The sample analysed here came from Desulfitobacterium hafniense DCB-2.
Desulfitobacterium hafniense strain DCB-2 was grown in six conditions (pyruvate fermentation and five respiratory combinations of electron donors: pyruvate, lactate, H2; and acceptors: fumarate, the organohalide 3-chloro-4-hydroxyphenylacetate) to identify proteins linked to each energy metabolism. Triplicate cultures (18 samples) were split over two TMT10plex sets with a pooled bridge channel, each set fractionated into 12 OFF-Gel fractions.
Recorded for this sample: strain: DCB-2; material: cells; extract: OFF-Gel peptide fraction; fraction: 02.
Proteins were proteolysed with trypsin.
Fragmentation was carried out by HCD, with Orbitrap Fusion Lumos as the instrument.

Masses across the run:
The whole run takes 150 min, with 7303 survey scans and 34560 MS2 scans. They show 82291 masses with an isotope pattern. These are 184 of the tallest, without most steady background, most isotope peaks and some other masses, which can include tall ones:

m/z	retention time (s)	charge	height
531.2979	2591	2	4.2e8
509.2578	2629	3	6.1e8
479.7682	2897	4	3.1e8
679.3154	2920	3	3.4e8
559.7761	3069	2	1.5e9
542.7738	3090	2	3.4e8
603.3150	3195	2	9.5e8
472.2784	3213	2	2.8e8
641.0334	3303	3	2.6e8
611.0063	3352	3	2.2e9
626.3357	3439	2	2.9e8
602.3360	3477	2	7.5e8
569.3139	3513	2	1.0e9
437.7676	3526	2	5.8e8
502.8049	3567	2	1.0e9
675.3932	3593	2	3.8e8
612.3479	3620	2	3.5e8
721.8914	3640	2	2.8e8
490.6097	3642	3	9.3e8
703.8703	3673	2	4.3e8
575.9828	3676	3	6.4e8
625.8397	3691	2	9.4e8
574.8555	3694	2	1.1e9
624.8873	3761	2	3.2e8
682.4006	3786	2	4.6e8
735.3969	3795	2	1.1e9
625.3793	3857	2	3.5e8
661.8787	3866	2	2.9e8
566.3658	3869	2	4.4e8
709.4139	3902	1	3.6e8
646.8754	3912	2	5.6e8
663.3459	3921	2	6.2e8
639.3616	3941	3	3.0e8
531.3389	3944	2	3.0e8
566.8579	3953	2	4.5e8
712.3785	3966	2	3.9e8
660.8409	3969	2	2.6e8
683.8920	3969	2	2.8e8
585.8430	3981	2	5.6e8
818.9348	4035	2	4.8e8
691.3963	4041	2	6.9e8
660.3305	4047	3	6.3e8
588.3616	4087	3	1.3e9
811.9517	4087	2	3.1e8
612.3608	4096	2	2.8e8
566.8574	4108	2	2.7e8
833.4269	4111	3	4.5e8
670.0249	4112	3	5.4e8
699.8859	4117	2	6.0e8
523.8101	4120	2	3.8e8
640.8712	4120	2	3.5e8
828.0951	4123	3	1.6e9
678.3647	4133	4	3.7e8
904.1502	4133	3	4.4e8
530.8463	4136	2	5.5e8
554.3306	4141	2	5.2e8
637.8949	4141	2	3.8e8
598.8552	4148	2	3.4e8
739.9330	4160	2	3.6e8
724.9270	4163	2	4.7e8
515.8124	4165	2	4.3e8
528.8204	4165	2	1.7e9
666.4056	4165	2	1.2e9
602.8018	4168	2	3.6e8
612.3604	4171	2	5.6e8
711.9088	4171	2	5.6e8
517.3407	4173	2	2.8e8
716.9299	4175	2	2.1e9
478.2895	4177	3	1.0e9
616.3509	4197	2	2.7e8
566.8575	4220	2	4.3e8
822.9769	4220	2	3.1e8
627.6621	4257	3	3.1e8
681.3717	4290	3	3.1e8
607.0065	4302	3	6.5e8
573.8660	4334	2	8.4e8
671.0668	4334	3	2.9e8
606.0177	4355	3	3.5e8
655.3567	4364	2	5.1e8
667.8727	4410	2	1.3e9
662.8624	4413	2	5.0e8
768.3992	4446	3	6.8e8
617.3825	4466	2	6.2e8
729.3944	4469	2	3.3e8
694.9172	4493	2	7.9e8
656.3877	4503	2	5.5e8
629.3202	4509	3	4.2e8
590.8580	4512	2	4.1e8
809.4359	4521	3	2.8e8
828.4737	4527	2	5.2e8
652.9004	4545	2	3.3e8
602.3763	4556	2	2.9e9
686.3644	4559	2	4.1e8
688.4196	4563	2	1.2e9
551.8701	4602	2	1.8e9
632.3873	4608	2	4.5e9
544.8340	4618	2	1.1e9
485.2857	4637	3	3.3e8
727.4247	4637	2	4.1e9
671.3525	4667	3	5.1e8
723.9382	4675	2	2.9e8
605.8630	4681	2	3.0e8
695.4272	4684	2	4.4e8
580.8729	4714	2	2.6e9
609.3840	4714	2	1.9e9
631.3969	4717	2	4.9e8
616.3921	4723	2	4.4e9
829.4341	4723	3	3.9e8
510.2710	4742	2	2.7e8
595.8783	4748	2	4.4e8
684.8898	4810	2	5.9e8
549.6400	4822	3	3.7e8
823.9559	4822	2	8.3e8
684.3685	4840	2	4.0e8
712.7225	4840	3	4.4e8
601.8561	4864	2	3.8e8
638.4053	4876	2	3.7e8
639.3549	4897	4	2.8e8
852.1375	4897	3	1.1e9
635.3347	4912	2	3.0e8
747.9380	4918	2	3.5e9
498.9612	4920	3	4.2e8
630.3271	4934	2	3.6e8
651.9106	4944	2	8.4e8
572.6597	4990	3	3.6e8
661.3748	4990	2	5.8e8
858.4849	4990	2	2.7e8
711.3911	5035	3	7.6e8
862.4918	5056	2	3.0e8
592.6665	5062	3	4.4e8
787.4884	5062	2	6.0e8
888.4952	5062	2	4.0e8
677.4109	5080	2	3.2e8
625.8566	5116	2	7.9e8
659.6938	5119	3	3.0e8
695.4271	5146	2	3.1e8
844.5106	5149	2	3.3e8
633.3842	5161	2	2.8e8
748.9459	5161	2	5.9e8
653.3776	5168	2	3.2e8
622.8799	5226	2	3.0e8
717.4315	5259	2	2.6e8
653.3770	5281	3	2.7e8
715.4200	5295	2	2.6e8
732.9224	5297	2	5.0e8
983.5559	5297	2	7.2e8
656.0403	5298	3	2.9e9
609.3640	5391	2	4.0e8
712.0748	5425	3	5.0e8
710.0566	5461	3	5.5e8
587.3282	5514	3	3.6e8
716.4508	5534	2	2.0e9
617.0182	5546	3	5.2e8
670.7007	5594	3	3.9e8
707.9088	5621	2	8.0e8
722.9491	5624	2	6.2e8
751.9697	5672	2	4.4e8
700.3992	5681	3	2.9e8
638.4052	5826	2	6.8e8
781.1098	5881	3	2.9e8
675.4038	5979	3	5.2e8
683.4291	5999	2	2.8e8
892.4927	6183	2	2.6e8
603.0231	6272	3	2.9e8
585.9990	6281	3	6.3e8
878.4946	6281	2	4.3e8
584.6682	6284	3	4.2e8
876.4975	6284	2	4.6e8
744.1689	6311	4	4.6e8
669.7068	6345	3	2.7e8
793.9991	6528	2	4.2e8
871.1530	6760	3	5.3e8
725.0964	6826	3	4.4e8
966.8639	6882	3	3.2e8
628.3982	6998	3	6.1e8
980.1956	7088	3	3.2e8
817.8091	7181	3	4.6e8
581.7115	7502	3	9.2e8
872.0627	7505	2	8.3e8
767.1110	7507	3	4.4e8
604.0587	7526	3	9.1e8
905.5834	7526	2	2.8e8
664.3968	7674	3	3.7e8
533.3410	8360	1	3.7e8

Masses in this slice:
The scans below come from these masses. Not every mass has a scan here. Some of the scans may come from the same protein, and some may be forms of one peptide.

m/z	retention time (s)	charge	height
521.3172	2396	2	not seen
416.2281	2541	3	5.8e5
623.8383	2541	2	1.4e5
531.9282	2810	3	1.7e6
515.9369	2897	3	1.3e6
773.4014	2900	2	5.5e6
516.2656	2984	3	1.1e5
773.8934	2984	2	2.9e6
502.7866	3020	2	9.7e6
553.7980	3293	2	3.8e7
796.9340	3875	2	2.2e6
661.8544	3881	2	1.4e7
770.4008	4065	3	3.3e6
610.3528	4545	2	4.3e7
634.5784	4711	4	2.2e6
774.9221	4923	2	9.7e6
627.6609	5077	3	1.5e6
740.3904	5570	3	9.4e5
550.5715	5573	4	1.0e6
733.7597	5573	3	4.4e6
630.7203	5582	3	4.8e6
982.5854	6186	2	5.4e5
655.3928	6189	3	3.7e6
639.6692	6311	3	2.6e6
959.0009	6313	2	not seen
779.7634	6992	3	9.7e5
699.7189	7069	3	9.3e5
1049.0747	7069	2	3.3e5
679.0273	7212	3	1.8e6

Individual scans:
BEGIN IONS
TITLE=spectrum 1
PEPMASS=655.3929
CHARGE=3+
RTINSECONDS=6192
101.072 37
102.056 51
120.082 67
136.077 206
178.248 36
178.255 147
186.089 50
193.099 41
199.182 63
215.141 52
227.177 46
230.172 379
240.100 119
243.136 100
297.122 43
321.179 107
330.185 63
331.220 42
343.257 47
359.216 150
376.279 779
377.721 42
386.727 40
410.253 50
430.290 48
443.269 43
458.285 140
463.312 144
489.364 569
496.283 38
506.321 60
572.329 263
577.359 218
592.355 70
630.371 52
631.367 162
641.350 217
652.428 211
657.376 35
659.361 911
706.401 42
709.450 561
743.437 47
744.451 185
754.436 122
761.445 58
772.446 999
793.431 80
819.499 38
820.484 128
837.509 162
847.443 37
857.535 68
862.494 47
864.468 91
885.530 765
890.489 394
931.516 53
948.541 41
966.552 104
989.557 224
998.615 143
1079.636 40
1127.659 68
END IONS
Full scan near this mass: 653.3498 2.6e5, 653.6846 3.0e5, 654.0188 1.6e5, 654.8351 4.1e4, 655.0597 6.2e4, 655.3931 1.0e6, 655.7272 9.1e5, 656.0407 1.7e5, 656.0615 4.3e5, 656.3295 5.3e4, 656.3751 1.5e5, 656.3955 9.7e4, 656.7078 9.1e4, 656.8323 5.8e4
Assignment: (tmt)-EVNSLLLEQGYLK(tmt) [99%]
Marked peaks:
- 101.072: immonium Q
- 102.056: immonium E
- 136.077: immonium Y
- 186.089: internal QG
- 199.182: internal LL-CO
- 215.141: internal LE-CO
- 227.177: internal LL
- 230.172: intact tag
- 243.136: internal LE
- 331.220: a1
- 359.216: b1
- 376.279: y1
- 430.290: a2
- 458.285: b2
- 489.364: y2
- 572.329: b3
- 631.367: a4
- 641.350: b4-H2O
- 652.428: y3
- 659.361: b4
- 709.450: y4
- 744.451: a5
- 754.436: b5-H2O
- 772.446: b5
- 820.484: y5-NH3
- 837.509: y5
- 857.535: a6
- 885.530: b6
- 948.541: y6-H2O
- 966.552: y6
- 998.615: b7
- 1079.636: y7
- 1127.659: b8

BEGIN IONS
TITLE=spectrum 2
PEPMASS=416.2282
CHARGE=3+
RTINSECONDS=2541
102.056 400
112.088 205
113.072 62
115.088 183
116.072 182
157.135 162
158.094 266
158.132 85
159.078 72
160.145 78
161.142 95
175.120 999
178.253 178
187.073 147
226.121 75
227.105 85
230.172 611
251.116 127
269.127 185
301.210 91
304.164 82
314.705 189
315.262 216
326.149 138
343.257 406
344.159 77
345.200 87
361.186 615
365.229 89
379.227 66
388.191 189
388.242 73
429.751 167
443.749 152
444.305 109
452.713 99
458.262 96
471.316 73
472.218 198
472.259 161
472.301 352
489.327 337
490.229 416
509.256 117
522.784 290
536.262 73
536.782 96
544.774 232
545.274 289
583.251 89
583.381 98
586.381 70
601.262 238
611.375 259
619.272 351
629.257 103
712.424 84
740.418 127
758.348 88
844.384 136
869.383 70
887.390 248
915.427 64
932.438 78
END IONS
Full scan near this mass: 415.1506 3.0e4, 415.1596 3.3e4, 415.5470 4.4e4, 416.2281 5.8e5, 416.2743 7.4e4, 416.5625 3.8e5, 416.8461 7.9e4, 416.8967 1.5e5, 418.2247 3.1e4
Assignment: (tmt)-IEREEGER [99%]
Marked peaks:
- 102.056: immonium E
- 112.088: immonium R-NH3
- 158.094: y1-NH3
- 159.078: internal EG-CO
- 175.120: y1
- 187.073: internal EG
- 230.172: intact tag
- 304.164: y2
- 314.705: b3²⁺
- 315.262: a1
- 343.257: b1
- 344.159: y3-NH3
- 361.186: y3
- 379.227: b4²⁺
- 388.191: y6²⁺
- 443.749: b5²⁺
- 444.305: a2
- 452.713: y7²⁺
- 472.218: y4-H2O
- 472.259: b6²⁺
- 472.301: b2
- 490.229: y4
- 536.782: b7²⁺
- 601.262: y5-H2O
- 611.375: b3-NH3
- 619.272: y5
- 740.418: b4-NH3
- 758.348: y6-NH3
- 887.390: y7-NH3

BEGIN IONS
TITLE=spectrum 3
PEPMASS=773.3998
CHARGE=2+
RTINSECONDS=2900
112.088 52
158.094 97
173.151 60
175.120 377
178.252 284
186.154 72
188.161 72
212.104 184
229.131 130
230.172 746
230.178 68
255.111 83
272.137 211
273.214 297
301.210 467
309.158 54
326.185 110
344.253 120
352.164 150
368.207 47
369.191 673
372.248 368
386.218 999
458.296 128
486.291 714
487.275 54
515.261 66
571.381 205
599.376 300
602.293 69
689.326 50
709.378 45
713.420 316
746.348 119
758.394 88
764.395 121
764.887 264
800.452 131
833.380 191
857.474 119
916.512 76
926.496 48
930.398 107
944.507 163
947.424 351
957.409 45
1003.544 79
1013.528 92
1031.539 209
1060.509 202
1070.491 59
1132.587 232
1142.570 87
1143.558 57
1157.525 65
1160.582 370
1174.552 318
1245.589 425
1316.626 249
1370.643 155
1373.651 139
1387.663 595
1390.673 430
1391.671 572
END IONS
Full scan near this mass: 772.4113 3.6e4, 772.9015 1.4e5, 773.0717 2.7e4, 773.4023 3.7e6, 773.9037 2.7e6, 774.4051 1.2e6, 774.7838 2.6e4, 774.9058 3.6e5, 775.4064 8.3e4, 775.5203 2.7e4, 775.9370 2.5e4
Assignment: (tmt)-AANINSGSSEPNR [99%]
Marked peaks:
- 112.088: immonium R-NH3
- 158.094: y1-NH3
- 175.120: y1
- 212.104: internal PN
- 230.172: intact tag
- 272.137: y2-NH3
- 273.214: a1
- 301.210: b1
- 344.253: a2
- 368.207: y3-H2O
- 369.191: y3-NH3
- 372.248: b2
- 386.218: y3
- 458.296: a3
- 486.291: b3
- 515.261: y4
- 571.381: a4
- 599.376: b4
- 602.293: y5
- 689.326: y6
- 713.420: b5
- 746.348: y7
- 764.395: parent-H2O²⁺
- 764.887: parent-NH3²⁺
- 800.452: b6
- 833.380: y8
- 857.474: b7
- 916.512: a8
- 926.496: b8-H2O
- 930.398: y9-NH3
- 944.507: b8
- 947.424: y9
- 1003.544: a9
- 1013.528: b9-H2O
- 1031.539: b9
- 1060.509: y10
- 1132.587: a10
- 1142.570: b10-H2O
- 1143.558: b10-NH3
- 1157.525: y11-NH3
- 1160.582: b10
- 1174.552: y11
- 1245.589: y12

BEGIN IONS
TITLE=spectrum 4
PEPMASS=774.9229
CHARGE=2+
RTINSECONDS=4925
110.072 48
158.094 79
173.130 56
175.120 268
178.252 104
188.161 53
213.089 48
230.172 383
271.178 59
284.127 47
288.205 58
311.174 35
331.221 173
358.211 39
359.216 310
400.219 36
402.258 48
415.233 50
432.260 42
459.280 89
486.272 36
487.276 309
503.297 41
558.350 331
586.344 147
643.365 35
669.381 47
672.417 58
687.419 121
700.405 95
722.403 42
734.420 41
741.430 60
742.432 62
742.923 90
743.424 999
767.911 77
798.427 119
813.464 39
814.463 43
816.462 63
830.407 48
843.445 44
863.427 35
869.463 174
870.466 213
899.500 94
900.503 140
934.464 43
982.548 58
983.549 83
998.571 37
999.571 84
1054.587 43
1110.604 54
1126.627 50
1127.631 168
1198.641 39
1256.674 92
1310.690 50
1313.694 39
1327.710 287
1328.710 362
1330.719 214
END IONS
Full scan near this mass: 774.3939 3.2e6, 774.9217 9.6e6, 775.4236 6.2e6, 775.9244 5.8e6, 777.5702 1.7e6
Assignment: (tmt)-EQVM(ox)EAIAGSLR [99%]
Marked peaks:
- 158.094: y1-NH3
- 175.120: y1
- 230.172: intact tag
- 271.178: y2-NH3
- 288.205: y2
- 331.221: a1
- 358.211: y3-NH3
- 359.216: b1
- 400.219: y8-NH3²⁺
- 415.233: y4-NH3
- 432.260: y4
- 459.280: a2
- 486.272: y5-NH3
- 487.276: b2
- 503.297: y5
- 558.350: a3
- 586.344: b3
- 669.381: b4-CH4SO
- 687.419: y7
- 742.923: parent-CH4SO²⁺
- 798.427: b5-CH4SO
- 816.462: y8
- 869.463: b6-CH4SO
- 899.500: y9-CH4SO
- 982.548: b7-CH4SO
- 998.571: y10-CH4SO
- 1110.604: b9-CH4SO
- 1126.627: y11-CH4SO

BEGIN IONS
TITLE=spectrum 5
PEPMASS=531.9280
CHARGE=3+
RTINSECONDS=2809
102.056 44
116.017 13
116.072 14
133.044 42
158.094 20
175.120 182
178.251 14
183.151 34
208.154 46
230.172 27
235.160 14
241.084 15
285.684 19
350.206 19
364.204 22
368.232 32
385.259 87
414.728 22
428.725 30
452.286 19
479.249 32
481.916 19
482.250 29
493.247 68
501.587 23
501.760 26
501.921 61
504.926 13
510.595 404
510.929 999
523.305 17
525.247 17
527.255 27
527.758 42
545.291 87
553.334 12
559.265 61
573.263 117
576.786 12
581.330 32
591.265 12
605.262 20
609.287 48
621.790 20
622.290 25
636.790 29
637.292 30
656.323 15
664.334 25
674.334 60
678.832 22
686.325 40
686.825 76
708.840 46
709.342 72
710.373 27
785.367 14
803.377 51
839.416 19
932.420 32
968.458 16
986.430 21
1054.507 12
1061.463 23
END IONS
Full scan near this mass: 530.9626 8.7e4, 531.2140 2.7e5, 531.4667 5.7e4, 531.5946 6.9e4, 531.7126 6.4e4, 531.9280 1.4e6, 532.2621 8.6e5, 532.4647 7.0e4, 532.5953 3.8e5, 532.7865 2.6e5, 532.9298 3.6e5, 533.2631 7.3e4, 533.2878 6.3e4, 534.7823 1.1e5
Assignment: (tmt)-M(ox)REEEEC(cam)PIR [99%]
Marked peaks:
- 102.056: immonium E
- 133.044: immonium C(cam)
- 158.094: y1-NH3
- 175.120: y1
- 230.172: intact tag
- 368.232: y3-NH3
- 385.259: y3
- 510.595: parent-CH4SO³⁺
- 525.247: b6²⁺
- 545.291: y4
- 605.262: b7²⁺
- 609.287: y9²⁺
- 656.323: y5-H2O
- 674.334: y5
- 785.367: y6-H2O
- 803.377: y6
- 932.420: y7
- 1061.463: y8

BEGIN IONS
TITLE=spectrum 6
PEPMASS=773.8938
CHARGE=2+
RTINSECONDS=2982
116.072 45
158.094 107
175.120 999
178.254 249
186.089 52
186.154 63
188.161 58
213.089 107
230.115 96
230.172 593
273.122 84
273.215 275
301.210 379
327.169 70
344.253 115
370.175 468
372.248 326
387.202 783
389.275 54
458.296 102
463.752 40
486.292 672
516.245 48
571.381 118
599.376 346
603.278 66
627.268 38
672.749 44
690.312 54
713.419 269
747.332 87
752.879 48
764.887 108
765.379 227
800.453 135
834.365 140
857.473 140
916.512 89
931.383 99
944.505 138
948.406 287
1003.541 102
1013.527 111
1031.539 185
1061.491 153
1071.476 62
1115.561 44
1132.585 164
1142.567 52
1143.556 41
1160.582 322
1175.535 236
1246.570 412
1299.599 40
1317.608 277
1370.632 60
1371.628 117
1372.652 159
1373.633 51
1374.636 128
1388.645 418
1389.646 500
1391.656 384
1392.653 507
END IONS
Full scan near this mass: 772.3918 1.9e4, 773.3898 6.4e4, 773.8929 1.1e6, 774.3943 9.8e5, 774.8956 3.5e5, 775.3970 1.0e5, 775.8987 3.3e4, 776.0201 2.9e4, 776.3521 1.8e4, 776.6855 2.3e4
Relative to scan 3, the neutral mass is about 0.99 Da heavier. Recurring here: scan 3's b4, b5, b6, b7, b8, b9, b10 and y1. Moved by the same mass: scan 3's y3 to 387.202, y4 to 516.245, y5 to 603.278, y6 to 690.312, y7 to 747.332.
Assignment: (tmt)-AANINSGSSEPN(deam)R [99%]
Marked peaks:
- 158.094: y1-NH3
- 175.120: y1
- 186.089: internal AN
- 213.089: internal PN(deam)
- 230.172: intact tag
- 273.122: y2-NH3
- 273.215: a1
- 301.210: b1
- 344.253: a2
- 370.175: y3-NH3
- 372.248: b2
- 387.202: y3
- 458.296: a3
- 486.292: b3
- 516.245: y4
- 571.381: a4
- 599.376: b4
- 603.278: y5
- 690.312: y6
- 713.419: b5
- 747.332: y7
- 764.887: parent-H2O²⁺
- 765.379: parent-NH3²⁺
- 800.453: b6
- 834.365: y8
- 857.473: b7
- 916.512: a8
- 931.383: y9-NH3
- 944.505: b8
- 948.406: y9
- 1003.541: a9
- 1013.527: b9-H2O
- 1031.539: b9
- 1061.491: y10
- 1132.585: a10
- 1142.567: b10-H2O
- 1143.556: b10-NH3
- 1160.582: b10
- 1175.535: y11
- 1246.570: y12
- 1372.652: b12

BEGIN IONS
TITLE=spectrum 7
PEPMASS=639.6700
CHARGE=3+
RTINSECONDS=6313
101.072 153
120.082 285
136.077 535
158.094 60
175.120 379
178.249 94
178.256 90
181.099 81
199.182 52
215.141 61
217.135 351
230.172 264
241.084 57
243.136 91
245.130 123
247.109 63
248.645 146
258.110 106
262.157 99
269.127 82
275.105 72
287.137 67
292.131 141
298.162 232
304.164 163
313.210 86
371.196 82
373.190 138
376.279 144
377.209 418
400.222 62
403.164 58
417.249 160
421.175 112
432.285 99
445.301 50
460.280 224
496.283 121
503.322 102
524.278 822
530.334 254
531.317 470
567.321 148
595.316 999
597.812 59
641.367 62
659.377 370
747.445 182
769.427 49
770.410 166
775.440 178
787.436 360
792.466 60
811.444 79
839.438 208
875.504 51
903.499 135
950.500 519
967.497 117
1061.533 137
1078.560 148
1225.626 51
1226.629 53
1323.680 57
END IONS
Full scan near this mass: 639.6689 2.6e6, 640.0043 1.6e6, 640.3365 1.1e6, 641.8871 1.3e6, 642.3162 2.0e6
Assignment: (tmt)-M(ox)FAPFQYQELIER [99%]
Marked peaks:
- 101.072: immonium Q
- 120.082: immonium F
- 136.077: immonium Y
- 158.094: y1-NH3
- 175.120: y1
- 215.141: internal EL-CO
- 217.135: internal PF-CO
- 230.172: intact tag
- 243.136: internal EL
- 245.130: internal PF
- 258.110: internal QE
- 287.137: y2-NH3
- 292.131: internal QY
- 304.164: y2
- 371.196: internal QEL
- 373.190: internal PFQ
- 377.209: b1
- 400.222: y3-NH3
- 403.164: internal YQE-H2O
- 417.249: y3
- 421.175: internal YQE
- 460.280: b2-CH4SO
- 496.283: a2
- 524.278: b2
- 530.334: y4
- 531.317: b3-CH4SO
- 567.321: a3
- 595.316: b3
- 641.367: y5-H2O
- 659.377: y5
- 769.427: y6-H2O
- 770.410: y6-NH3
- 775.440: b5-CH4SO
- 787.436: y6
- 811.444: a5
- 839.438: b5
- 903.499: b6-CH4SO
- 950.500: y7
- 967.497: b6
- 1061.533: y8-NH3
- 1078.560: y8
- 1225.626: y9
- 1226.629: y9+i

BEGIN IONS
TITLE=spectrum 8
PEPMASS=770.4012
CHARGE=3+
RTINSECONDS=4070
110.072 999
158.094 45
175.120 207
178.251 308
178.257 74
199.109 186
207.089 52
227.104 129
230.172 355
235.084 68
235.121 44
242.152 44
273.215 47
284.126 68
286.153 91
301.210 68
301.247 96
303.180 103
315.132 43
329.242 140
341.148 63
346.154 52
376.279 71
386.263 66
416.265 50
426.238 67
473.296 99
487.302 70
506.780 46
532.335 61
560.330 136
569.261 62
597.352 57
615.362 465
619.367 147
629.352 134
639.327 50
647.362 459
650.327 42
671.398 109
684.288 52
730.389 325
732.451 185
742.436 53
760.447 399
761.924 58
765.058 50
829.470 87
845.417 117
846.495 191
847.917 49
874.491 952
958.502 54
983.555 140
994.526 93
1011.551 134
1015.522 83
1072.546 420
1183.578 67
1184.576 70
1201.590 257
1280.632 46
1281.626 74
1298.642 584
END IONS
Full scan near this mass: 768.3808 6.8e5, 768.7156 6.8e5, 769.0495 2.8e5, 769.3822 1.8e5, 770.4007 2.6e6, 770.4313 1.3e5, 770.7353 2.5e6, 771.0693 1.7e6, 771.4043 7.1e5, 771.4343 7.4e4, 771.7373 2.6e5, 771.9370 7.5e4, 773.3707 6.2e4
Assignment: (tmt)-VGSSSLNHPEGGLDDQAIQR [99%]
Marked peaks:
- 110.072: immonium H
- 158.094: y1-NH3
- 175.120: y1
- 199.109: internal PE-CO
- 227.104: internal PE
- 230.172: intact tag
- 235.121: internal HP
- 242.152: internal IQ
- 284.126: internal PEG
- 286.153: y2-NH3
- 301.247: a1
- 303.180: y2
- 315.132: internal DQA
- 329.242: b1
- 341.148: internal PEGG
- 386.263: b2
- 416.265: y3
- 473.296: b3
- 487.302: y4
- 532.335: a4
- 560.330: b4
- 569.261: internal PEGGLD
- 615.362: y5
- 619.367: a5
- 629.352: b5-H2O
- 639.327: b11-NH3²⁺
- 647.362: b5
- 730.389: y6
- 732.451: a6
- 742.436: b6-H2O
- 760.447: b6
- 845.417: y7
- 846.495: a7
- 847.917: b15²⁺
- 874.491: b7
- 958.502: y8
- 983.555: a8
- 994.526: b8-NH3
- 1011.551: b8
- 1015.522: y9
- 1072.546: y10
- 1183.578: y11-H2O
- 1184.576: y11-H2O+i
- 1201.590: y11
- 1280.632: y12-H2O
- 1281.626: y12-NH3
- 1298.642: y12

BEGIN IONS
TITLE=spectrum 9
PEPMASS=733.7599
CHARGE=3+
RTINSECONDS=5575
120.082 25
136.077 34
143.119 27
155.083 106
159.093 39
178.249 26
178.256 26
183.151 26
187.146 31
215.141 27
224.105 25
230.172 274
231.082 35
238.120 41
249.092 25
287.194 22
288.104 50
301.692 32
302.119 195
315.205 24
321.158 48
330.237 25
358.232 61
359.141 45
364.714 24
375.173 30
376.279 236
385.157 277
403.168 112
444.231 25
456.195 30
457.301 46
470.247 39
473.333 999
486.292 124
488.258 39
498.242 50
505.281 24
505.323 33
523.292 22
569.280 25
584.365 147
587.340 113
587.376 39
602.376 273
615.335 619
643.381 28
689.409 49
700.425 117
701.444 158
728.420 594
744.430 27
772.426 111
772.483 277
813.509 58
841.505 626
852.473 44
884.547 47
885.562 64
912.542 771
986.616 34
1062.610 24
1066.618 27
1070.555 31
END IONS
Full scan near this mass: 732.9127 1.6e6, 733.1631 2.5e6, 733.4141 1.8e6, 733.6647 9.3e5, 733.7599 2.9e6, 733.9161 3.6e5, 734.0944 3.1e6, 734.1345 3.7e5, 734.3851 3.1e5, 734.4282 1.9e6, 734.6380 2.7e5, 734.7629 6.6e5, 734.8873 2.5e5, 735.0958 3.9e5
Assignment: (tmt)-GAQEILAPGM(ox)TIAVEPK(tmt) [99%]
Marked peaks:
- 155.083: internal PG
- 187.146: internal TI-CO
- 215.141: internal TI
- 230.172: intact tag
- 231.082: internal M(ox)T-H2O
- 249.092: internal M(ox)T
- 287.194: b1
- 301.692: y3²⁺
- 302.119: internal PGM(ox)
- 330.237: a2
- 358.232: b2
- 376.279: y1
- 403.168: internal PGM(ox)T
- 473.333: y2
- 486.292: b3
- 584.365: y3-H2O
- 587.340: a4
- 602.376: y3
- 615.335: b4
- 700.425: a5
- 701.444: y4
- 728.420: b5
- 772.483: y5
- 813.509: a6
- 841.505: b6
- 884.547: a7
- 885.562: y6
- 912.542: b7
- 986.616: y7
- 1066.618: b9

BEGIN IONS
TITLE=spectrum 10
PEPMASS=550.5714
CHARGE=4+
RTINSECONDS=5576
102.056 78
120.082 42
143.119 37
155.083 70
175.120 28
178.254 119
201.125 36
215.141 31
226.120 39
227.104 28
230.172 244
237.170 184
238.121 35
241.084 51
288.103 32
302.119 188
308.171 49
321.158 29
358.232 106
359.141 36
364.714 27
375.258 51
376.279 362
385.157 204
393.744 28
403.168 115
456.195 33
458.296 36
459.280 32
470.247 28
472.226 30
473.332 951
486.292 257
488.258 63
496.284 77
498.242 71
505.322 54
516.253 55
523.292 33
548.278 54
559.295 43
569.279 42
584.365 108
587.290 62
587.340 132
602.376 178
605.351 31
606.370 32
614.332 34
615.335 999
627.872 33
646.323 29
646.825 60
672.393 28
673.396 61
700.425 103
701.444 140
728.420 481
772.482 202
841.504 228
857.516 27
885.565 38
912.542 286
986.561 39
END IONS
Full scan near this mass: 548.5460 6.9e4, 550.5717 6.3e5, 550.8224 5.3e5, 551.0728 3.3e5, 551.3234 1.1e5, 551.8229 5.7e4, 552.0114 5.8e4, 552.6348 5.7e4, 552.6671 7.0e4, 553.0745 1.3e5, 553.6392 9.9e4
The same neutral mass as scan 9, in a different charge state and at about the same time. Recurring here: that scan's b6, b7, y1, y2, y3, y4, y5 and y6.
Assignment: (tmt)-GAQEILAPGM(ox)TIAVEPK(tmt) [99%]
Marked peaks:
- 102.056: immonium E
- 155.083: internal PG
- 215.141: internal TI
- 226.120: internal APG
- 227.104: internal EP
- 230.172: intact tag
- 237.170: y2²⁺
- 302.119: internal PGM(ox)
- 358.232: b2
- 376.279: y1
- 403.168: internal PGM(ox)T
- 458.296: a3
- 473.332: y2
- 486.292: b3
- 516.253: internal PGM(ox)TI
- 584.365: y3-H2O
- 587.290: internal PGM(ox)TIA
- 587.340: a4
- 602.376: y3
- 615.335: b4
- 700.425: a5
- 701.444: y4
- 728.420: b5
- 772.482: y5
- 841.504: b6
- 885.565: y6
- 912.542: b7

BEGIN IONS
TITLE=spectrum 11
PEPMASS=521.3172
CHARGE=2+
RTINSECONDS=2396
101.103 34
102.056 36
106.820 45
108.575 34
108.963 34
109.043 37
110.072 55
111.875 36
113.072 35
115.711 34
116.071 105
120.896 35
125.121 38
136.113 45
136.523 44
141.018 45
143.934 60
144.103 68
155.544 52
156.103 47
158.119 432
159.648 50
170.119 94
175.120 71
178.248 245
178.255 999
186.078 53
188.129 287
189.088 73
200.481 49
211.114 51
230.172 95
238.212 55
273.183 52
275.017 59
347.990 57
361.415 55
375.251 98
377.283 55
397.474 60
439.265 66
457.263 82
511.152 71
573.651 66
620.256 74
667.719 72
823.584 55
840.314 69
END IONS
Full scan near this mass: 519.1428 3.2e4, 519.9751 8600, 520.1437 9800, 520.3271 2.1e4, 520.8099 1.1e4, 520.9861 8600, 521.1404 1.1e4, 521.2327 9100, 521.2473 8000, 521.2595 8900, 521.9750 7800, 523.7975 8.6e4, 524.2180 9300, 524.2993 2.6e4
Assignment: no reliable match

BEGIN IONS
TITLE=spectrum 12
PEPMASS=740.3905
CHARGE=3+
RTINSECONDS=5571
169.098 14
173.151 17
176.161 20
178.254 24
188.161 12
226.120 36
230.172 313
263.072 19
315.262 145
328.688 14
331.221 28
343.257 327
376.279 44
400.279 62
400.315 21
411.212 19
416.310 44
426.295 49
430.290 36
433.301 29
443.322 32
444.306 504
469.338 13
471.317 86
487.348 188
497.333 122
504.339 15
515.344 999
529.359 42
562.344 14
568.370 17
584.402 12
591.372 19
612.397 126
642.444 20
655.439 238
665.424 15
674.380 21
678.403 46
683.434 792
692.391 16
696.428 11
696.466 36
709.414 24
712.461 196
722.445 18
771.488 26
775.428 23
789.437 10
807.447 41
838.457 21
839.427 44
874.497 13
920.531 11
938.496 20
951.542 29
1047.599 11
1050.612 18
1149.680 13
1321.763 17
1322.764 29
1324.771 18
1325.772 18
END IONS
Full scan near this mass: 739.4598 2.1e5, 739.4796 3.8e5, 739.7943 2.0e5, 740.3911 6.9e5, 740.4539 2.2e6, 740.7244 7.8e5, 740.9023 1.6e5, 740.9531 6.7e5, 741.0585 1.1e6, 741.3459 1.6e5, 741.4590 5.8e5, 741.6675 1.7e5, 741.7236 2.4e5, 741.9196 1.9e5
Assignment: (tmt)-M(diox)ITTMVVDM(ox)IESSQK(tmt) [25%]; or (tmt)-MITTM(diox)VVDM(ox)IESSQK(tmt) [10%]
The fragments leave the site open.
Marked peaks for the first candidate:
- 230.172: intact tag
- 376.279: y1
- 504.339: y2
- 591.372: y3
- 678.403: y4
- 789.437: y5-H2O
- 807.447: y5
- 839.427: b5
- 920.531: y6
- 938.496: b6

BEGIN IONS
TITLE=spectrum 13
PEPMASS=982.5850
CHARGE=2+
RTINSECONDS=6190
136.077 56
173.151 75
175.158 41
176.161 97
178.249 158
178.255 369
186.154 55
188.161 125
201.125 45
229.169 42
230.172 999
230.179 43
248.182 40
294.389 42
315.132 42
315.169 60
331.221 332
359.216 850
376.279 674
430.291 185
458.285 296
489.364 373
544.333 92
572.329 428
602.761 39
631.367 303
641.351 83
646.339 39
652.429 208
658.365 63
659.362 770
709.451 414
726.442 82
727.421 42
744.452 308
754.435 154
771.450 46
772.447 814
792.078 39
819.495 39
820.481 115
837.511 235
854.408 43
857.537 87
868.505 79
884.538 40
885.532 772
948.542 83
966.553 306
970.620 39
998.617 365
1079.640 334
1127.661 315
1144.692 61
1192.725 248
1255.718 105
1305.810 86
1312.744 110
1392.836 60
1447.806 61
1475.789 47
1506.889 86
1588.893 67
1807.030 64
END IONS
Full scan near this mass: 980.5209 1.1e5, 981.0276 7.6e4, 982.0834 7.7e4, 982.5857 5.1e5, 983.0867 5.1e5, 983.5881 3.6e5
The same neutral mass as scan 1, at another charge and at about the same time. Recurring here: that scan's b8, y1, y2, y3, y4, y5, y6 and y7.
Assignment: (tmt)-EVNSLLLEQGYLK(tmt) [99%]
Marked peaks:
- 136.077: immonium Y
- 201.125: internal SL
- 230.172: intact tag
- 315.132: internal EQG
- 315.169: internal NSL
- 331.221: a1
- 359.216: b1
- 376.279: y1
- 430.291: a2
- 458.285: b2
- 489.364: y2
- 544.333: a3
- 572.329: b3
- 631.367: a4
- 641.351: b4-H2O
- 652.429: y3
- 659.362: b4
- 709.451: y4
- 744.452: a5
- 754.435: b5-H2O
- 772.447: b5
- 820.481: y5-NH3
- 837.511: y5
- 857.537: a6
- 868.505: b6-NH3
- 885.532: b6
- 948.542: y6-H2O
- 966.553: y6
- 970.620: a7
- 998.617: b7
- 1079.640: y7
- 1127.661: b8
- 1192.725: y8
- 1255.718: b9
- 1305.810: y9
- 1312.744: b10
- 1392.836: y10
- 1506.889: y11
- 1588.893: b12

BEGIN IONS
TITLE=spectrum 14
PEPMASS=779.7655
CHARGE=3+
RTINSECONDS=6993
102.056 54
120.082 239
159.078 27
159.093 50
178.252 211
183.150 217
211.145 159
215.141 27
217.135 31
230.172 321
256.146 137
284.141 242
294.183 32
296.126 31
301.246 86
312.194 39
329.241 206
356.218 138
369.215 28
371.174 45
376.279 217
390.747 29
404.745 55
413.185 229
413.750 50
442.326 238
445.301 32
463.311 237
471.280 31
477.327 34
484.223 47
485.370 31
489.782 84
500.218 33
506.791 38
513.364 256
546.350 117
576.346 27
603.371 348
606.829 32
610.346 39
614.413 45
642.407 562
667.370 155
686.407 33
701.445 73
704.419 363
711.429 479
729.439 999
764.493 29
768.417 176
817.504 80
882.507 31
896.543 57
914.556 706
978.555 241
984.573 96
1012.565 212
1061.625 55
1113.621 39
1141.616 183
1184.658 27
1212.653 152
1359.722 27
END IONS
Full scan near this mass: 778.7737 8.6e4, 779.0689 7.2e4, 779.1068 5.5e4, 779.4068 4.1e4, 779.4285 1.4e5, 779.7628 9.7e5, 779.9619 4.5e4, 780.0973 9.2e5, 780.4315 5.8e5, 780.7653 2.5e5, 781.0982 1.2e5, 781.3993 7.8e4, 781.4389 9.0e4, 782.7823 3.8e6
Assignment: (tmt)-VLAESPWEAFPLTGM(ox)SK(tmt) [99%]
Marked peaks:
- 102.056: immonium E
- 120.082: immonium F
- 159.078: internal TG
- 159.093: immonium W
- 183.150: internal PL-CO
- 211.145: internal PL
- 215.141: internal LT
- 230.172: intact tag
- 256.146: internal PW-CO
- 284.141: internal PW
- 294.183: internal PLT-H2O
- 301.246: a1
- 312.194: internal PLT
- 329.241: b1
- 369.215: internal PLTG
- 371.174: internal SPW
- 376.279: y1
- 413.185: internal PWE
- 442.326: b2
- 445.301: y2-H2O
- 463.311: y2
- 484.223: internal PWEA
- 485.370: a3
- 489.782: y7²⁺
- 500.218: internal ESPW
- 513.364: b3
- 546.350: y3-CH4SO
- 603.371: y4-CH4SO
- 610.346: y3
- 614.413: a4
- 642.407: b4
- 667.370: y4
- 701.445: a5
- 704.419: y5-CH4SO
- 711.429: b5-H2O
- 729.439: b5
- 768.417: y5
- 817.504: y6-CH4SO
- 914.556: y7-CH4SO
- 978.555: y7
- 984.573: a7
- 1012.565: b7
- 1061.625: y8-CH4SO
- 1113.621: a8
- 1141.616: b8
- 1184.658: a9
- 1212.653: b9
- 1359.722: b10

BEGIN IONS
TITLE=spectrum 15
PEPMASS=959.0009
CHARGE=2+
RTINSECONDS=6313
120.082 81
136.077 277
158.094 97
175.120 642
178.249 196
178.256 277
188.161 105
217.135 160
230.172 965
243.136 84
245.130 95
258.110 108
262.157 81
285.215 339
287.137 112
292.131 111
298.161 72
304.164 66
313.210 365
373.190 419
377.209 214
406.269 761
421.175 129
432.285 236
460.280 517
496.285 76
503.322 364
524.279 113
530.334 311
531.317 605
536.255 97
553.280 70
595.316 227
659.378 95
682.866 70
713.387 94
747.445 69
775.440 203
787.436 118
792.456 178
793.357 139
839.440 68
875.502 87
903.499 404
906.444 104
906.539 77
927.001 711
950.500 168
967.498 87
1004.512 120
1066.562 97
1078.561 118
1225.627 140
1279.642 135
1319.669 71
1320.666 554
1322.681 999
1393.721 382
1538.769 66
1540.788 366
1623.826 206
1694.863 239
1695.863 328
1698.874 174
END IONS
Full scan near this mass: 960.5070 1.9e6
Same neutral mass as scan 7, at another charge and at about the same time. Shared peaks include that scan's y1, y2, y4, y5, y6, y7, y8 and y9.
Assignment: (tmt)-M(ox)FAPFQYQELIER [99%]
Marked peaks:
- 120.082: immonium F
- 136.077: immonium Y
- 158.094: y1-NH3
- 175.120: y1
- 230.172: intact tag
- 287.137: y2-NH3
- 304.164: y2
- 373.190: internal PFQ
- 377.209: b1
- 421.175: internal YQE
- 460.280: b2-CH4SO
- 496.285: a2
- 524.279: b2
- 530.334: y4
- 531.317: b3-CH4SO
- 536.255: internal PFQY
- 595.316: b3
- 659.378: y5
- 775.440: b5-CH4SO
- 787.436: y6
- 793.357: internal PFQYQE
- 839.440: b5
- 903.499: b6-CH4SO
- 927.001: parent-CH4SO²⁺
- 950.500: y7
- 967.498: b6
- 1066.562: b7-CH4SO
- 1078.561: y8
- 1225.627: y9
- 1322.681: y10
- 1393.721: y11
- 1540.788: y12

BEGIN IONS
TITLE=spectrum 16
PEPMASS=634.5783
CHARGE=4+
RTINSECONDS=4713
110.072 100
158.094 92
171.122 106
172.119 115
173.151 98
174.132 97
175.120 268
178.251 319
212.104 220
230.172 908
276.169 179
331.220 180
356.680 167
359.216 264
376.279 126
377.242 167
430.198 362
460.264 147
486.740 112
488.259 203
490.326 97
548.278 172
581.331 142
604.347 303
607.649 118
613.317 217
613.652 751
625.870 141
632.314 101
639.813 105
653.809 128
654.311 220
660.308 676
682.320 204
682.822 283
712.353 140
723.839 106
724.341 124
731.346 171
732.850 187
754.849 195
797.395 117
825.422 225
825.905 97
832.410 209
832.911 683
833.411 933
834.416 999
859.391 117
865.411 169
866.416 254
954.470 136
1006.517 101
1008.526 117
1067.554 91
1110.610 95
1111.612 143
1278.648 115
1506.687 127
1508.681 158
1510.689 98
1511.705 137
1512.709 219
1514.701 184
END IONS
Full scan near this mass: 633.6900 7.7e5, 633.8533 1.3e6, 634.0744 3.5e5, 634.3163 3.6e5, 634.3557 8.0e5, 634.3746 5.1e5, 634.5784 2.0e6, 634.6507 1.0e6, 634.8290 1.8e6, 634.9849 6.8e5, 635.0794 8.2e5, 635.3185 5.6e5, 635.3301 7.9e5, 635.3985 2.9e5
Assignment: (tmt)-HSEEM(ox)LATIPNLEGEEVVHR [90%]
Marked peaks:
- 110.072: immonium H
- 158.094: y1-NH3
- 175.120: y1
- 230.172: intact tag
- 356.680: b4²⁺
- 430.198: b5²⁺
- 486.740: b6²⁺
- 712.353: b4
- 825.422: y7
- 859.391: b5
- 954.470: y8
- 1067.554: y9
- 1278.648: y11

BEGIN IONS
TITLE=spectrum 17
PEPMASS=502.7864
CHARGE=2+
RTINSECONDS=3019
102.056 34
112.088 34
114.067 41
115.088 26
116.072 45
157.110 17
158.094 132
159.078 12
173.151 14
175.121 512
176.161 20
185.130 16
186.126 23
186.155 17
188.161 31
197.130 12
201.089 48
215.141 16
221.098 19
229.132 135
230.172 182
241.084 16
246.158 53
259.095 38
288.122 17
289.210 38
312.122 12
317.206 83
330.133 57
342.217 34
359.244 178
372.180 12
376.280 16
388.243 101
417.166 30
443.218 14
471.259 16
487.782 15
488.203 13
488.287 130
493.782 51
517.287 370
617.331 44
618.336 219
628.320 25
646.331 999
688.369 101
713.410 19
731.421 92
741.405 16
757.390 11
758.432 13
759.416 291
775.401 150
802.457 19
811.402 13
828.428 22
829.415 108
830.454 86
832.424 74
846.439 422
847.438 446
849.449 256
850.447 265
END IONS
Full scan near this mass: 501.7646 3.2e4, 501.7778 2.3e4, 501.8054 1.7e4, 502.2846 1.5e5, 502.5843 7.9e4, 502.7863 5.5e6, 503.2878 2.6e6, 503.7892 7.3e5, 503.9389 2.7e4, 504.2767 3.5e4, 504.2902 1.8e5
Assignment: (tmt)-SAEEIAR [99%]
Marked peaks:
- 102.056: immonium E
- 112.088: immonium R-NH3
- 157.110: y1-H2O
- 158.094: y1-NH3
- 175.121: y1
- 185.130: internal IA
- 201.089: internal AE
- 229.132: y2-NH3
- 230.172: intact tag
- 241.084: internal EE-H2O
- 246.158: y2
- 259.095: internal EE
- 289.210: a1
- 312.122: internal AEE-H2O
- 317.206: b1
- 330.133: internal AEE
- 342.217: y3-NH3
- 359.244: y3
- 372.180: internal EEI
- 388.243: b2
- 443.218: internal AEEI
- 471.259: y4-NH3
- 488.287: y4
- 493.782: parent-H2O²⁺
- 517.287: b3
- 617.331: y5
- 618.336: a4
- 628.320: b4-H2O
- 646.331: b4
- 688.369: y6
- 731.421: a5
- 741.405: b5-H2O
- 759.416: b5
- 802.457: a6
- 830.454: b6

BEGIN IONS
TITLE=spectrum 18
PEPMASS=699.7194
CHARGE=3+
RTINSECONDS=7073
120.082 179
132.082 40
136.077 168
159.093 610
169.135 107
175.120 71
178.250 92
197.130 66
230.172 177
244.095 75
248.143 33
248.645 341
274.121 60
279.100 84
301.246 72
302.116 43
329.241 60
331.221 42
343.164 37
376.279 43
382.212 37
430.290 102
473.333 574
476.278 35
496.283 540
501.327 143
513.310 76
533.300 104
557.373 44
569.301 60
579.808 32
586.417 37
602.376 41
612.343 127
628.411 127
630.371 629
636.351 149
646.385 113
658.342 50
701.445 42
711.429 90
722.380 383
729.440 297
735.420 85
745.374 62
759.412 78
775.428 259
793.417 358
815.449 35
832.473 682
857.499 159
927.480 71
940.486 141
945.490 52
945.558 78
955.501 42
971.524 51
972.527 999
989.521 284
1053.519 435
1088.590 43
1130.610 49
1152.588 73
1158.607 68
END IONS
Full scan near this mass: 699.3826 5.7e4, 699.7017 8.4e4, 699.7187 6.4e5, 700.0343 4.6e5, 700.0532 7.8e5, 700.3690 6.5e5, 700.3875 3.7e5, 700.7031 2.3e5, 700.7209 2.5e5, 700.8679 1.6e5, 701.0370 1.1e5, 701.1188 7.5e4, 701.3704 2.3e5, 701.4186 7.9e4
Assignment: (tmt)-VM(ox)GLEYDVLPVANYLR [99%]
Marked peaks:
- 136.077: immonium Y
- 175.120: y1
- 230.172: intact tag
- 301.246: a1
- 329.241: b1
- 382.212: internal PVAN
- 476.278: b2
- 533.300: b3
- 636.351: y5
- 646.385: b4
- 711.429: b5-CH4SO
- 735.420: y6
- 775.428: b5
- 815.449: y7-NH3
- 832.473: y7
- 945.558: y8
- 989.521: b7-CH4SO
- 1053.519: b7
- 1088.590: b8-CH4SO
- 1152.588: b8

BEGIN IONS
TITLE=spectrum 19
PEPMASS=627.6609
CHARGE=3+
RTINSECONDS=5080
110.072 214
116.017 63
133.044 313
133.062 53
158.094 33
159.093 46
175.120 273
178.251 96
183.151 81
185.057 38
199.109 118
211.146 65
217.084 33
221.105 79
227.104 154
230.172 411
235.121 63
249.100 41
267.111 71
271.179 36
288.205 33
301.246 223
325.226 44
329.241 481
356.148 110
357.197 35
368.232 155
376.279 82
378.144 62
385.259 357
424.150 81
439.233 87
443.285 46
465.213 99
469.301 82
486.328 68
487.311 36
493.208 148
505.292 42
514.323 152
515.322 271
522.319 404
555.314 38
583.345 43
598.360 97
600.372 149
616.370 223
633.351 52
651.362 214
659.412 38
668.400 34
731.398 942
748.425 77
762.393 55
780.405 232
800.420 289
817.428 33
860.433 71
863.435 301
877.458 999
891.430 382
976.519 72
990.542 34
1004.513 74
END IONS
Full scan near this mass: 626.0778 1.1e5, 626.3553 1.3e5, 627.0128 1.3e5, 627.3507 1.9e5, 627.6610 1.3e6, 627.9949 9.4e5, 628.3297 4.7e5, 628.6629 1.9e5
Assignment: (tmt)-VWTDC(cam)LPEEHPLR [99%]
Marked peaks:
- 110.072: immonium H
- 133.044: immonium C(cam)
- 158.094: y1-NH3
- 159.093: immonium W
- 175.120: y1
- 183.151: internal LP-CO
- 199.109: internal PE-CO
- 211.146: internal LP
- 217.084: internal TD
- 227.104: internal PE
- 230.172: intact tag
- 235.121: internal HP
- 249.100: internal EH-H2O
- 267.111: internal EH
- 271.179: y2-NH3
- 288.205: y2
- 301.246: a1
- 329.241: b1
- 356.148: internal PEE
- 368.232: y3-NH3
- 385.259: y3
- 439.233: y7²⁺
- 493.208: internal PEEH
- 505.292: y4-NH3
- 515.322: b2
- 522.319: y4
- 598.360: b3-H2O
- 616.370: b3
- 633.351: y5-H2O
- 651.362: y5
- 731.398: b4
- 762.393: y6-H2O
- 780.405: y6
- 860.433: y7-NH3
- 863.435: a5
- 877.458: y7
- 891.430: b5
- 976.519: a6
- 990.542: y8
- 1004.513: b6

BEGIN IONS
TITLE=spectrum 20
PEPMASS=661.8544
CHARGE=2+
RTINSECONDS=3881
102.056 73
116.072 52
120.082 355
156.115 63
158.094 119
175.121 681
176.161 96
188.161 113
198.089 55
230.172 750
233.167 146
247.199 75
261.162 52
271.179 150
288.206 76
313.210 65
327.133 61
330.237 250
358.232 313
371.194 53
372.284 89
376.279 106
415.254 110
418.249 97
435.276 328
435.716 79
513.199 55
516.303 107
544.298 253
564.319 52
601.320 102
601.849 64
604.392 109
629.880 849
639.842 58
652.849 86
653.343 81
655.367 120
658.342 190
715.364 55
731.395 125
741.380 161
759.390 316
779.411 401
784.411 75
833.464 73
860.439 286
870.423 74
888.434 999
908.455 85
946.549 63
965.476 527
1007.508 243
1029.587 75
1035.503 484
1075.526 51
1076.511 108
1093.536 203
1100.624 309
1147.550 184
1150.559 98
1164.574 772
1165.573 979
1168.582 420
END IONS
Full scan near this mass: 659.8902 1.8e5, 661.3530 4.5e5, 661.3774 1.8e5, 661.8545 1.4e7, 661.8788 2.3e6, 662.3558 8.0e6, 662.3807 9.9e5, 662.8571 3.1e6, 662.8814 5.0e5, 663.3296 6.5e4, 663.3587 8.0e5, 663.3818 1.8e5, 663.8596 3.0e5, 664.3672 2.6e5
Assignment: (tmt)-QGEGGTEFIR [99%]
Marked peaks:
- 102.056: immonium E
- 120.082: immonium F
- 158.094: y1-NH3
- 175.121: y1
- 230.172: intact tag
- 233.167: internal FI-CO
- 261.162: internal FI
- 271.179: y2-NH3
- 288.206: y2
- 330.237: a1
- 358.232: b1
- 415.254: b2
- 418.249: y3-NH3
- 435.276: y3
- 516.303: a3
- 544.298: b3
- 564.319: y4
- 601.320: b4
- 652.849: parent-H2O²⁺
- 653.343: parent-NH3²⁺
- 658.342: b5
- 731.395: a6
- 741.380: b6-H2O
- 759.390: b6
- 779.411: y7
- 860.439: a7
- 870.423: b7-H2O
- 888.434: b7
- 908.455: y8
- 965.476: y9
- 1007.508: a8
- 1035.503: b8

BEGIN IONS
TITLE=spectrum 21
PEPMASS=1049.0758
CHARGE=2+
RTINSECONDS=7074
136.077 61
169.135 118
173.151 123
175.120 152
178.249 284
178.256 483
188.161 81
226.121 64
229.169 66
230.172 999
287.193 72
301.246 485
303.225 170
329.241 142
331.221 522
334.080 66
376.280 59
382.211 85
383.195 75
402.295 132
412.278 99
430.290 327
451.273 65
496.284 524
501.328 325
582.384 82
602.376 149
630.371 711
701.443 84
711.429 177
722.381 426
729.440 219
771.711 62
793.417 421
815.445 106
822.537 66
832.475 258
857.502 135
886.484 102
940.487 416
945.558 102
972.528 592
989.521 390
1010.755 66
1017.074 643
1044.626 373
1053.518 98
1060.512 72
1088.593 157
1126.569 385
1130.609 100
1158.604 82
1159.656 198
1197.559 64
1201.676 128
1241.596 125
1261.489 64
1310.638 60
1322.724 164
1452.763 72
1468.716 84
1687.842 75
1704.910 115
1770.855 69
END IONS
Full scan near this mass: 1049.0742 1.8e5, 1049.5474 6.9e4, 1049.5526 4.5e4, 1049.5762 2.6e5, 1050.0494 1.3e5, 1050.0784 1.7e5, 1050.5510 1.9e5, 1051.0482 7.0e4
The same neutral mass as scan 18, in a different charge state and at about the same time. The peaks in common include that scan's b1, b7, y1, y7 and y8.
Assignment: (tmt)-VM(ox)GLEYDVLPVANYLR [99%]
Marked peaks:
- 136.077: immonium Y
- 175.120: y1
- 230.172: intact tag
- 301.246: a1
- 329.241: b1
- 412.278: b2-CH4SO
- 451.273: y3
- 582.384: b4-CH4SO
- 711.429: b5-CH4SO
- 815.445: y7-NH3
- 832.475: y7
- 945.558: y8
- 989.521: b7-CH4SO
- 1017.074: parent-CH4SO²⁺
- 1044.626: y9
- 1053.518: b7
- 1088.593: b8-CH4SO
- 1159.656: y10
- 1201.676: b9-CH4SO
- 1322.724: y11
- 1704.910: y15-CH4SO

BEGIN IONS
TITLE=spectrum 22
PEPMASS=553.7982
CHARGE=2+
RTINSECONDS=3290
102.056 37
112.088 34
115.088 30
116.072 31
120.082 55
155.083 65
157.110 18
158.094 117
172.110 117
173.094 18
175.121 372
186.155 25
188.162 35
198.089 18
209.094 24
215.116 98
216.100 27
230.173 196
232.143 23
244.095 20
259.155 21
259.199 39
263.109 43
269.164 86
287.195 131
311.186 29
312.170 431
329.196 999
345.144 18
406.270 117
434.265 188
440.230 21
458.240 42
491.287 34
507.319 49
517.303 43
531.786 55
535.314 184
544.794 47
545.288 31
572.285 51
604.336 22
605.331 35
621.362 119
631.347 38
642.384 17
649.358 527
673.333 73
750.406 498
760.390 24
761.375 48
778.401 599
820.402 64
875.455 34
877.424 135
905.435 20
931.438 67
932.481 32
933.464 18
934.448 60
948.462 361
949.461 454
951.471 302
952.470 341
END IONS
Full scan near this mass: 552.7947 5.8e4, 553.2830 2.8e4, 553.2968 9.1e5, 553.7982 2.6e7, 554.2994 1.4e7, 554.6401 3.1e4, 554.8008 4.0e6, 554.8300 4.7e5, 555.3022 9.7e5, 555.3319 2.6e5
Assignment: (tmt)-GFTNEPGR [99%]
Marked peaks:
- 102.056: immonium E
- 112.088: immonium R-NH3
- 120.082: immonium F
- 155.083: internal PG
- 157.110: y1-H2O
- 158.094: y1-NH3
- 175.121: y1
- 198.089: internal TN-H2O
- 215.116: y2-NH3
- 216.100: internal TN
- 230.173: intact tag
- 232.143: y2
- 244.095: internal NE
- 259.199: a1
- 287.195: b1
- 311.186: y3-H2O
- 312.170: y3-NH3
- 329.196: y3
- 345.144: internal TNE
- 406.270: a2
- 434.265: b2
- 440.230: y4-H2O
- 458.240: y4
- 507.319: a3
- 517.303: b3-H2O
- 535.314: b3
- 544.794: parent-H2O²⁺
- 545.288: parent-NH3²⁺
- 572.285: y5
- 621.362: a4
- 631.347: b4-H2O
- 649.358: b4
- 673.333: y6
- 750.406: a5
- 760.390: b5-H2O
- 761.375: b5-NH3
- 778.401: b5
- 820.402: y7
- 875.455: b6
- 932.481: b7

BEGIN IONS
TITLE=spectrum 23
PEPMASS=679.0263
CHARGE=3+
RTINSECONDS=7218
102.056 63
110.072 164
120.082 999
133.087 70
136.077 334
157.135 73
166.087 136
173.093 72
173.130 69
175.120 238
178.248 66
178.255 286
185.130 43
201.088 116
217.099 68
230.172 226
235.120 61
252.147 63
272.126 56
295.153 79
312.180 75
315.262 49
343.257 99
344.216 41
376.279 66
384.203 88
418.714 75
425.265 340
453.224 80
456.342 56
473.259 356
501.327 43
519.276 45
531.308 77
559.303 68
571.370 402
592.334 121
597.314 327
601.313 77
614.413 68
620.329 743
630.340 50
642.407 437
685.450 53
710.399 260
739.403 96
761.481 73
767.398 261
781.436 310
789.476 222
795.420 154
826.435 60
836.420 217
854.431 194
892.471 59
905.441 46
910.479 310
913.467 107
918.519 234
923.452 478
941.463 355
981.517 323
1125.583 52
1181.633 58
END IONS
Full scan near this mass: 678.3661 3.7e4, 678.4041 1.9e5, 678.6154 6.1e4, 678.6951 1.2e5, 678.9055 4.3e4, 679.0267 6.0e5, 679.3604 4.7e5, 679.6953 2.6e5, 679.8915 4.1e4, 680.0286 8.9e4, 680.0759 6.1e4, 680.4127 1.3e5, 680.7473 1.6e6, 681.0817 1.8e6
Assignment: (tmt)-GGEFFSSLAEALGDLHR [99%]
Marked peaks:
- 102.056: immonium E
- 110.072: immonium H
- 120.082: immonium F
- 157.135: internal LA-CO
- 173.093: internal AE-CO
- 175.120: y1
- 185.130: internal LA
- 201.088: internal AE
- 230.172: intact tag
- 272.126: internal AEA
- 295.153: y2-NH3
- 312.180: y2
- 344.216: b2
- 425.265: y3
- 473.259: b3
- 592.334: a4
- 597.314: y5
- 620.329: b4
- 710.399: y6
- 739.403: a5
- 767.398: b5
- 781.436: y7
- 826.435: a6
- 836.420: b6-H2O
- 854.431: b6
- 892.471: y8-H2O
- 910.479: y8
- 913.467: a7
- 923.452: b7-H2O
- 941.463: b7
- 981.517: y9
- 1125.583: b9
- 1181.633: y11

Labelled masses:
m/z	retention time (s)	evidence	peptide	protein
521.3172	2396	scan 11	unassigned	-
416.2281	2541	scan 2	(tmt)-IEREEGER	Deoxyguanosinetriphosphate triphosphohydrolase (B8FTY4)
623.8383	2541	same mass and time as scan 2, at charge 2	(tmt)-IEREEGER	Deoxyguanosinetriphosphate triphosphohydrolase (B8FTY4)
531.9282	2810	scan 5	(tmt)-M(ox)REEEEC(cam)PIR	Deoxyguanosinetriphosphate triphosphohydrolase (B8FTY4)
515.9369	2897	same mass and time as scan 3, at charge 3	(tmt)-AANINSGSSEPNR	rplK
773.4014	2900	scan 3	(tmt)-AANINSGSSEPNR	rplK
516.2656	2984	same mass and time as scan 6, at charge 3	(tmt)-AANINSGSSEPN(deam)R	rplK
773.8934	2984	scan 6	(tmt)-AANINSGSSEPN(deam)R	rplK
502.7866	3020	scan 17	(tmt)-SAEEIAR	Peptidase M24 (B8FXF9)
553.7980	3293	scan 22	(tmt)-GFTNEPGR	Uncharacterized protein (B8FZX6)
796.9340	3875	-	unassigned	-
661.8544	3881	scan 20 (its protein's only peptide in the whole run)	(tmt)-QGEGGTEFIR	AbrB family transcriptional regulator (B8FQS0) (rests on one peptide)
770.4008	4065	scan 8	(tmt)-VGSSSLNHPEGGLDDQAIQR	proB
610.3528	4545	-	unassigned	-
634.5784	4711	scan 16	(tmt)-HSEEM(ox)LATIPNLEGEEVVHR	proB
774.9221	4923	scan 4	(tmt)-EQVM(ox)EAIAGSLR	Cobalamin (Vitamin B12) biosynthesis CbiG protein (B8G237)
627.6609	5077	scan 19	(tmt)-VWTDC(cam)LPEEHPLR	Cobalamin (Vitamin B12) biosynthesis CbiG protein (B8G237)
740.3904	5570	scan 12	(tmt)-M(diox)ITTMVVDM(ox)IESSQK(tmt) (only a guess)	Deoxyguanosinetriphosphate triphosphohydrolase (B8FTY4), if the peptide is right
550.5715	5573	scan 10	(tmt)-GAQEILAPGM(ox)TIAVEPK(tmt)	Peptidase M24 (B8FXF9)
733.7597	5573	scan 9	(tmt)-GAQEILAPGM(ox)TIAVEPK(tmt)	Peptidase M24 (B8FXF9)
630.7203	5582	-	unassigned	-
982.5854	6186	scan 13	(tmt)-EVNSLLLEQGYLK(tmt)	Cobalamin (Vitamin B12) biosynthesis CbiG protein (B8G237)
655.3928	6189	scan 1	(tmt)-EVNSLLLEQGYLK(tmt)	Cobalamin (Vitamin B12) biosynthesis CbiG protein (B8G237)
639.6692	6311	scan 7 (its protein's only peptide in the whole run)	(tmt)-M(ox)FAPFQYQELIER	Probable nicotinate-nucleotide pyrophosphorylase [carboxylating] (B8FZE3) (rests on one peptide)
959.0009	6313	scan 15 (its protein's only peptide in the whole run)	(tmt)-M(ox)FAPFQYQELIER	Probable nicotinate-nucleotide pyrophosphorylase [carboxylating] (B8FZE3) (rests on one peptide)
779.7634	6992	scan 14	(tmt)-VLAESPWEAFPLTGM(ox)SK(tmt)	Peptidase M24 (B8FXF9)
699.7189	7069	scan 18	(tmt)-VM(ox)GLEYDVLPVANYLR	Peptidase M24 (B8FXF9)
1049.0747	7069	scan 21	(tmt)-VM(ox)GLEYDVLPVANYLR	Peptidase M24 (B8FXF9)
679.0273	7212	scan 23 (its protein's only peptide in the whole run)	(tmt)-GGEFFSSLAEALGDLHR	Dhaf_4722 (rests on one peptide)

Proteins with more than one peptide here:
- Scans 1, 4, 13 and 19: 3 peptides of Cobalamin (Vitamin B12) biosynthesis CbiG protein (Dhaf_1299, B8G237). These scans cover residues 173-198 and 266-277 of its 379 residues.
- Scans 2 and 5: 2 peptides of Deoxyguanosinetriphosphate triphosphohydrolase (Dhaf_4219, B8FTY4). These scans cover residues 9-16 and 30-39 of its 329 residues. Scan 12 may belong here too.
- Scans 8 and 16: 2 peptides of Glutamate 5-kinase (proB, Q24XR7). These scans cover residues 11-30 and 342-361 of its 369 residues.
- Scans 9, 10, 14, 17, 18 and 21: 4 peptides of Peptidase M24 (Dhaf_2855, B8FXF9). These scans cover residues 65-81, 96-111, 136-142 and 342-358 of its 394 residues.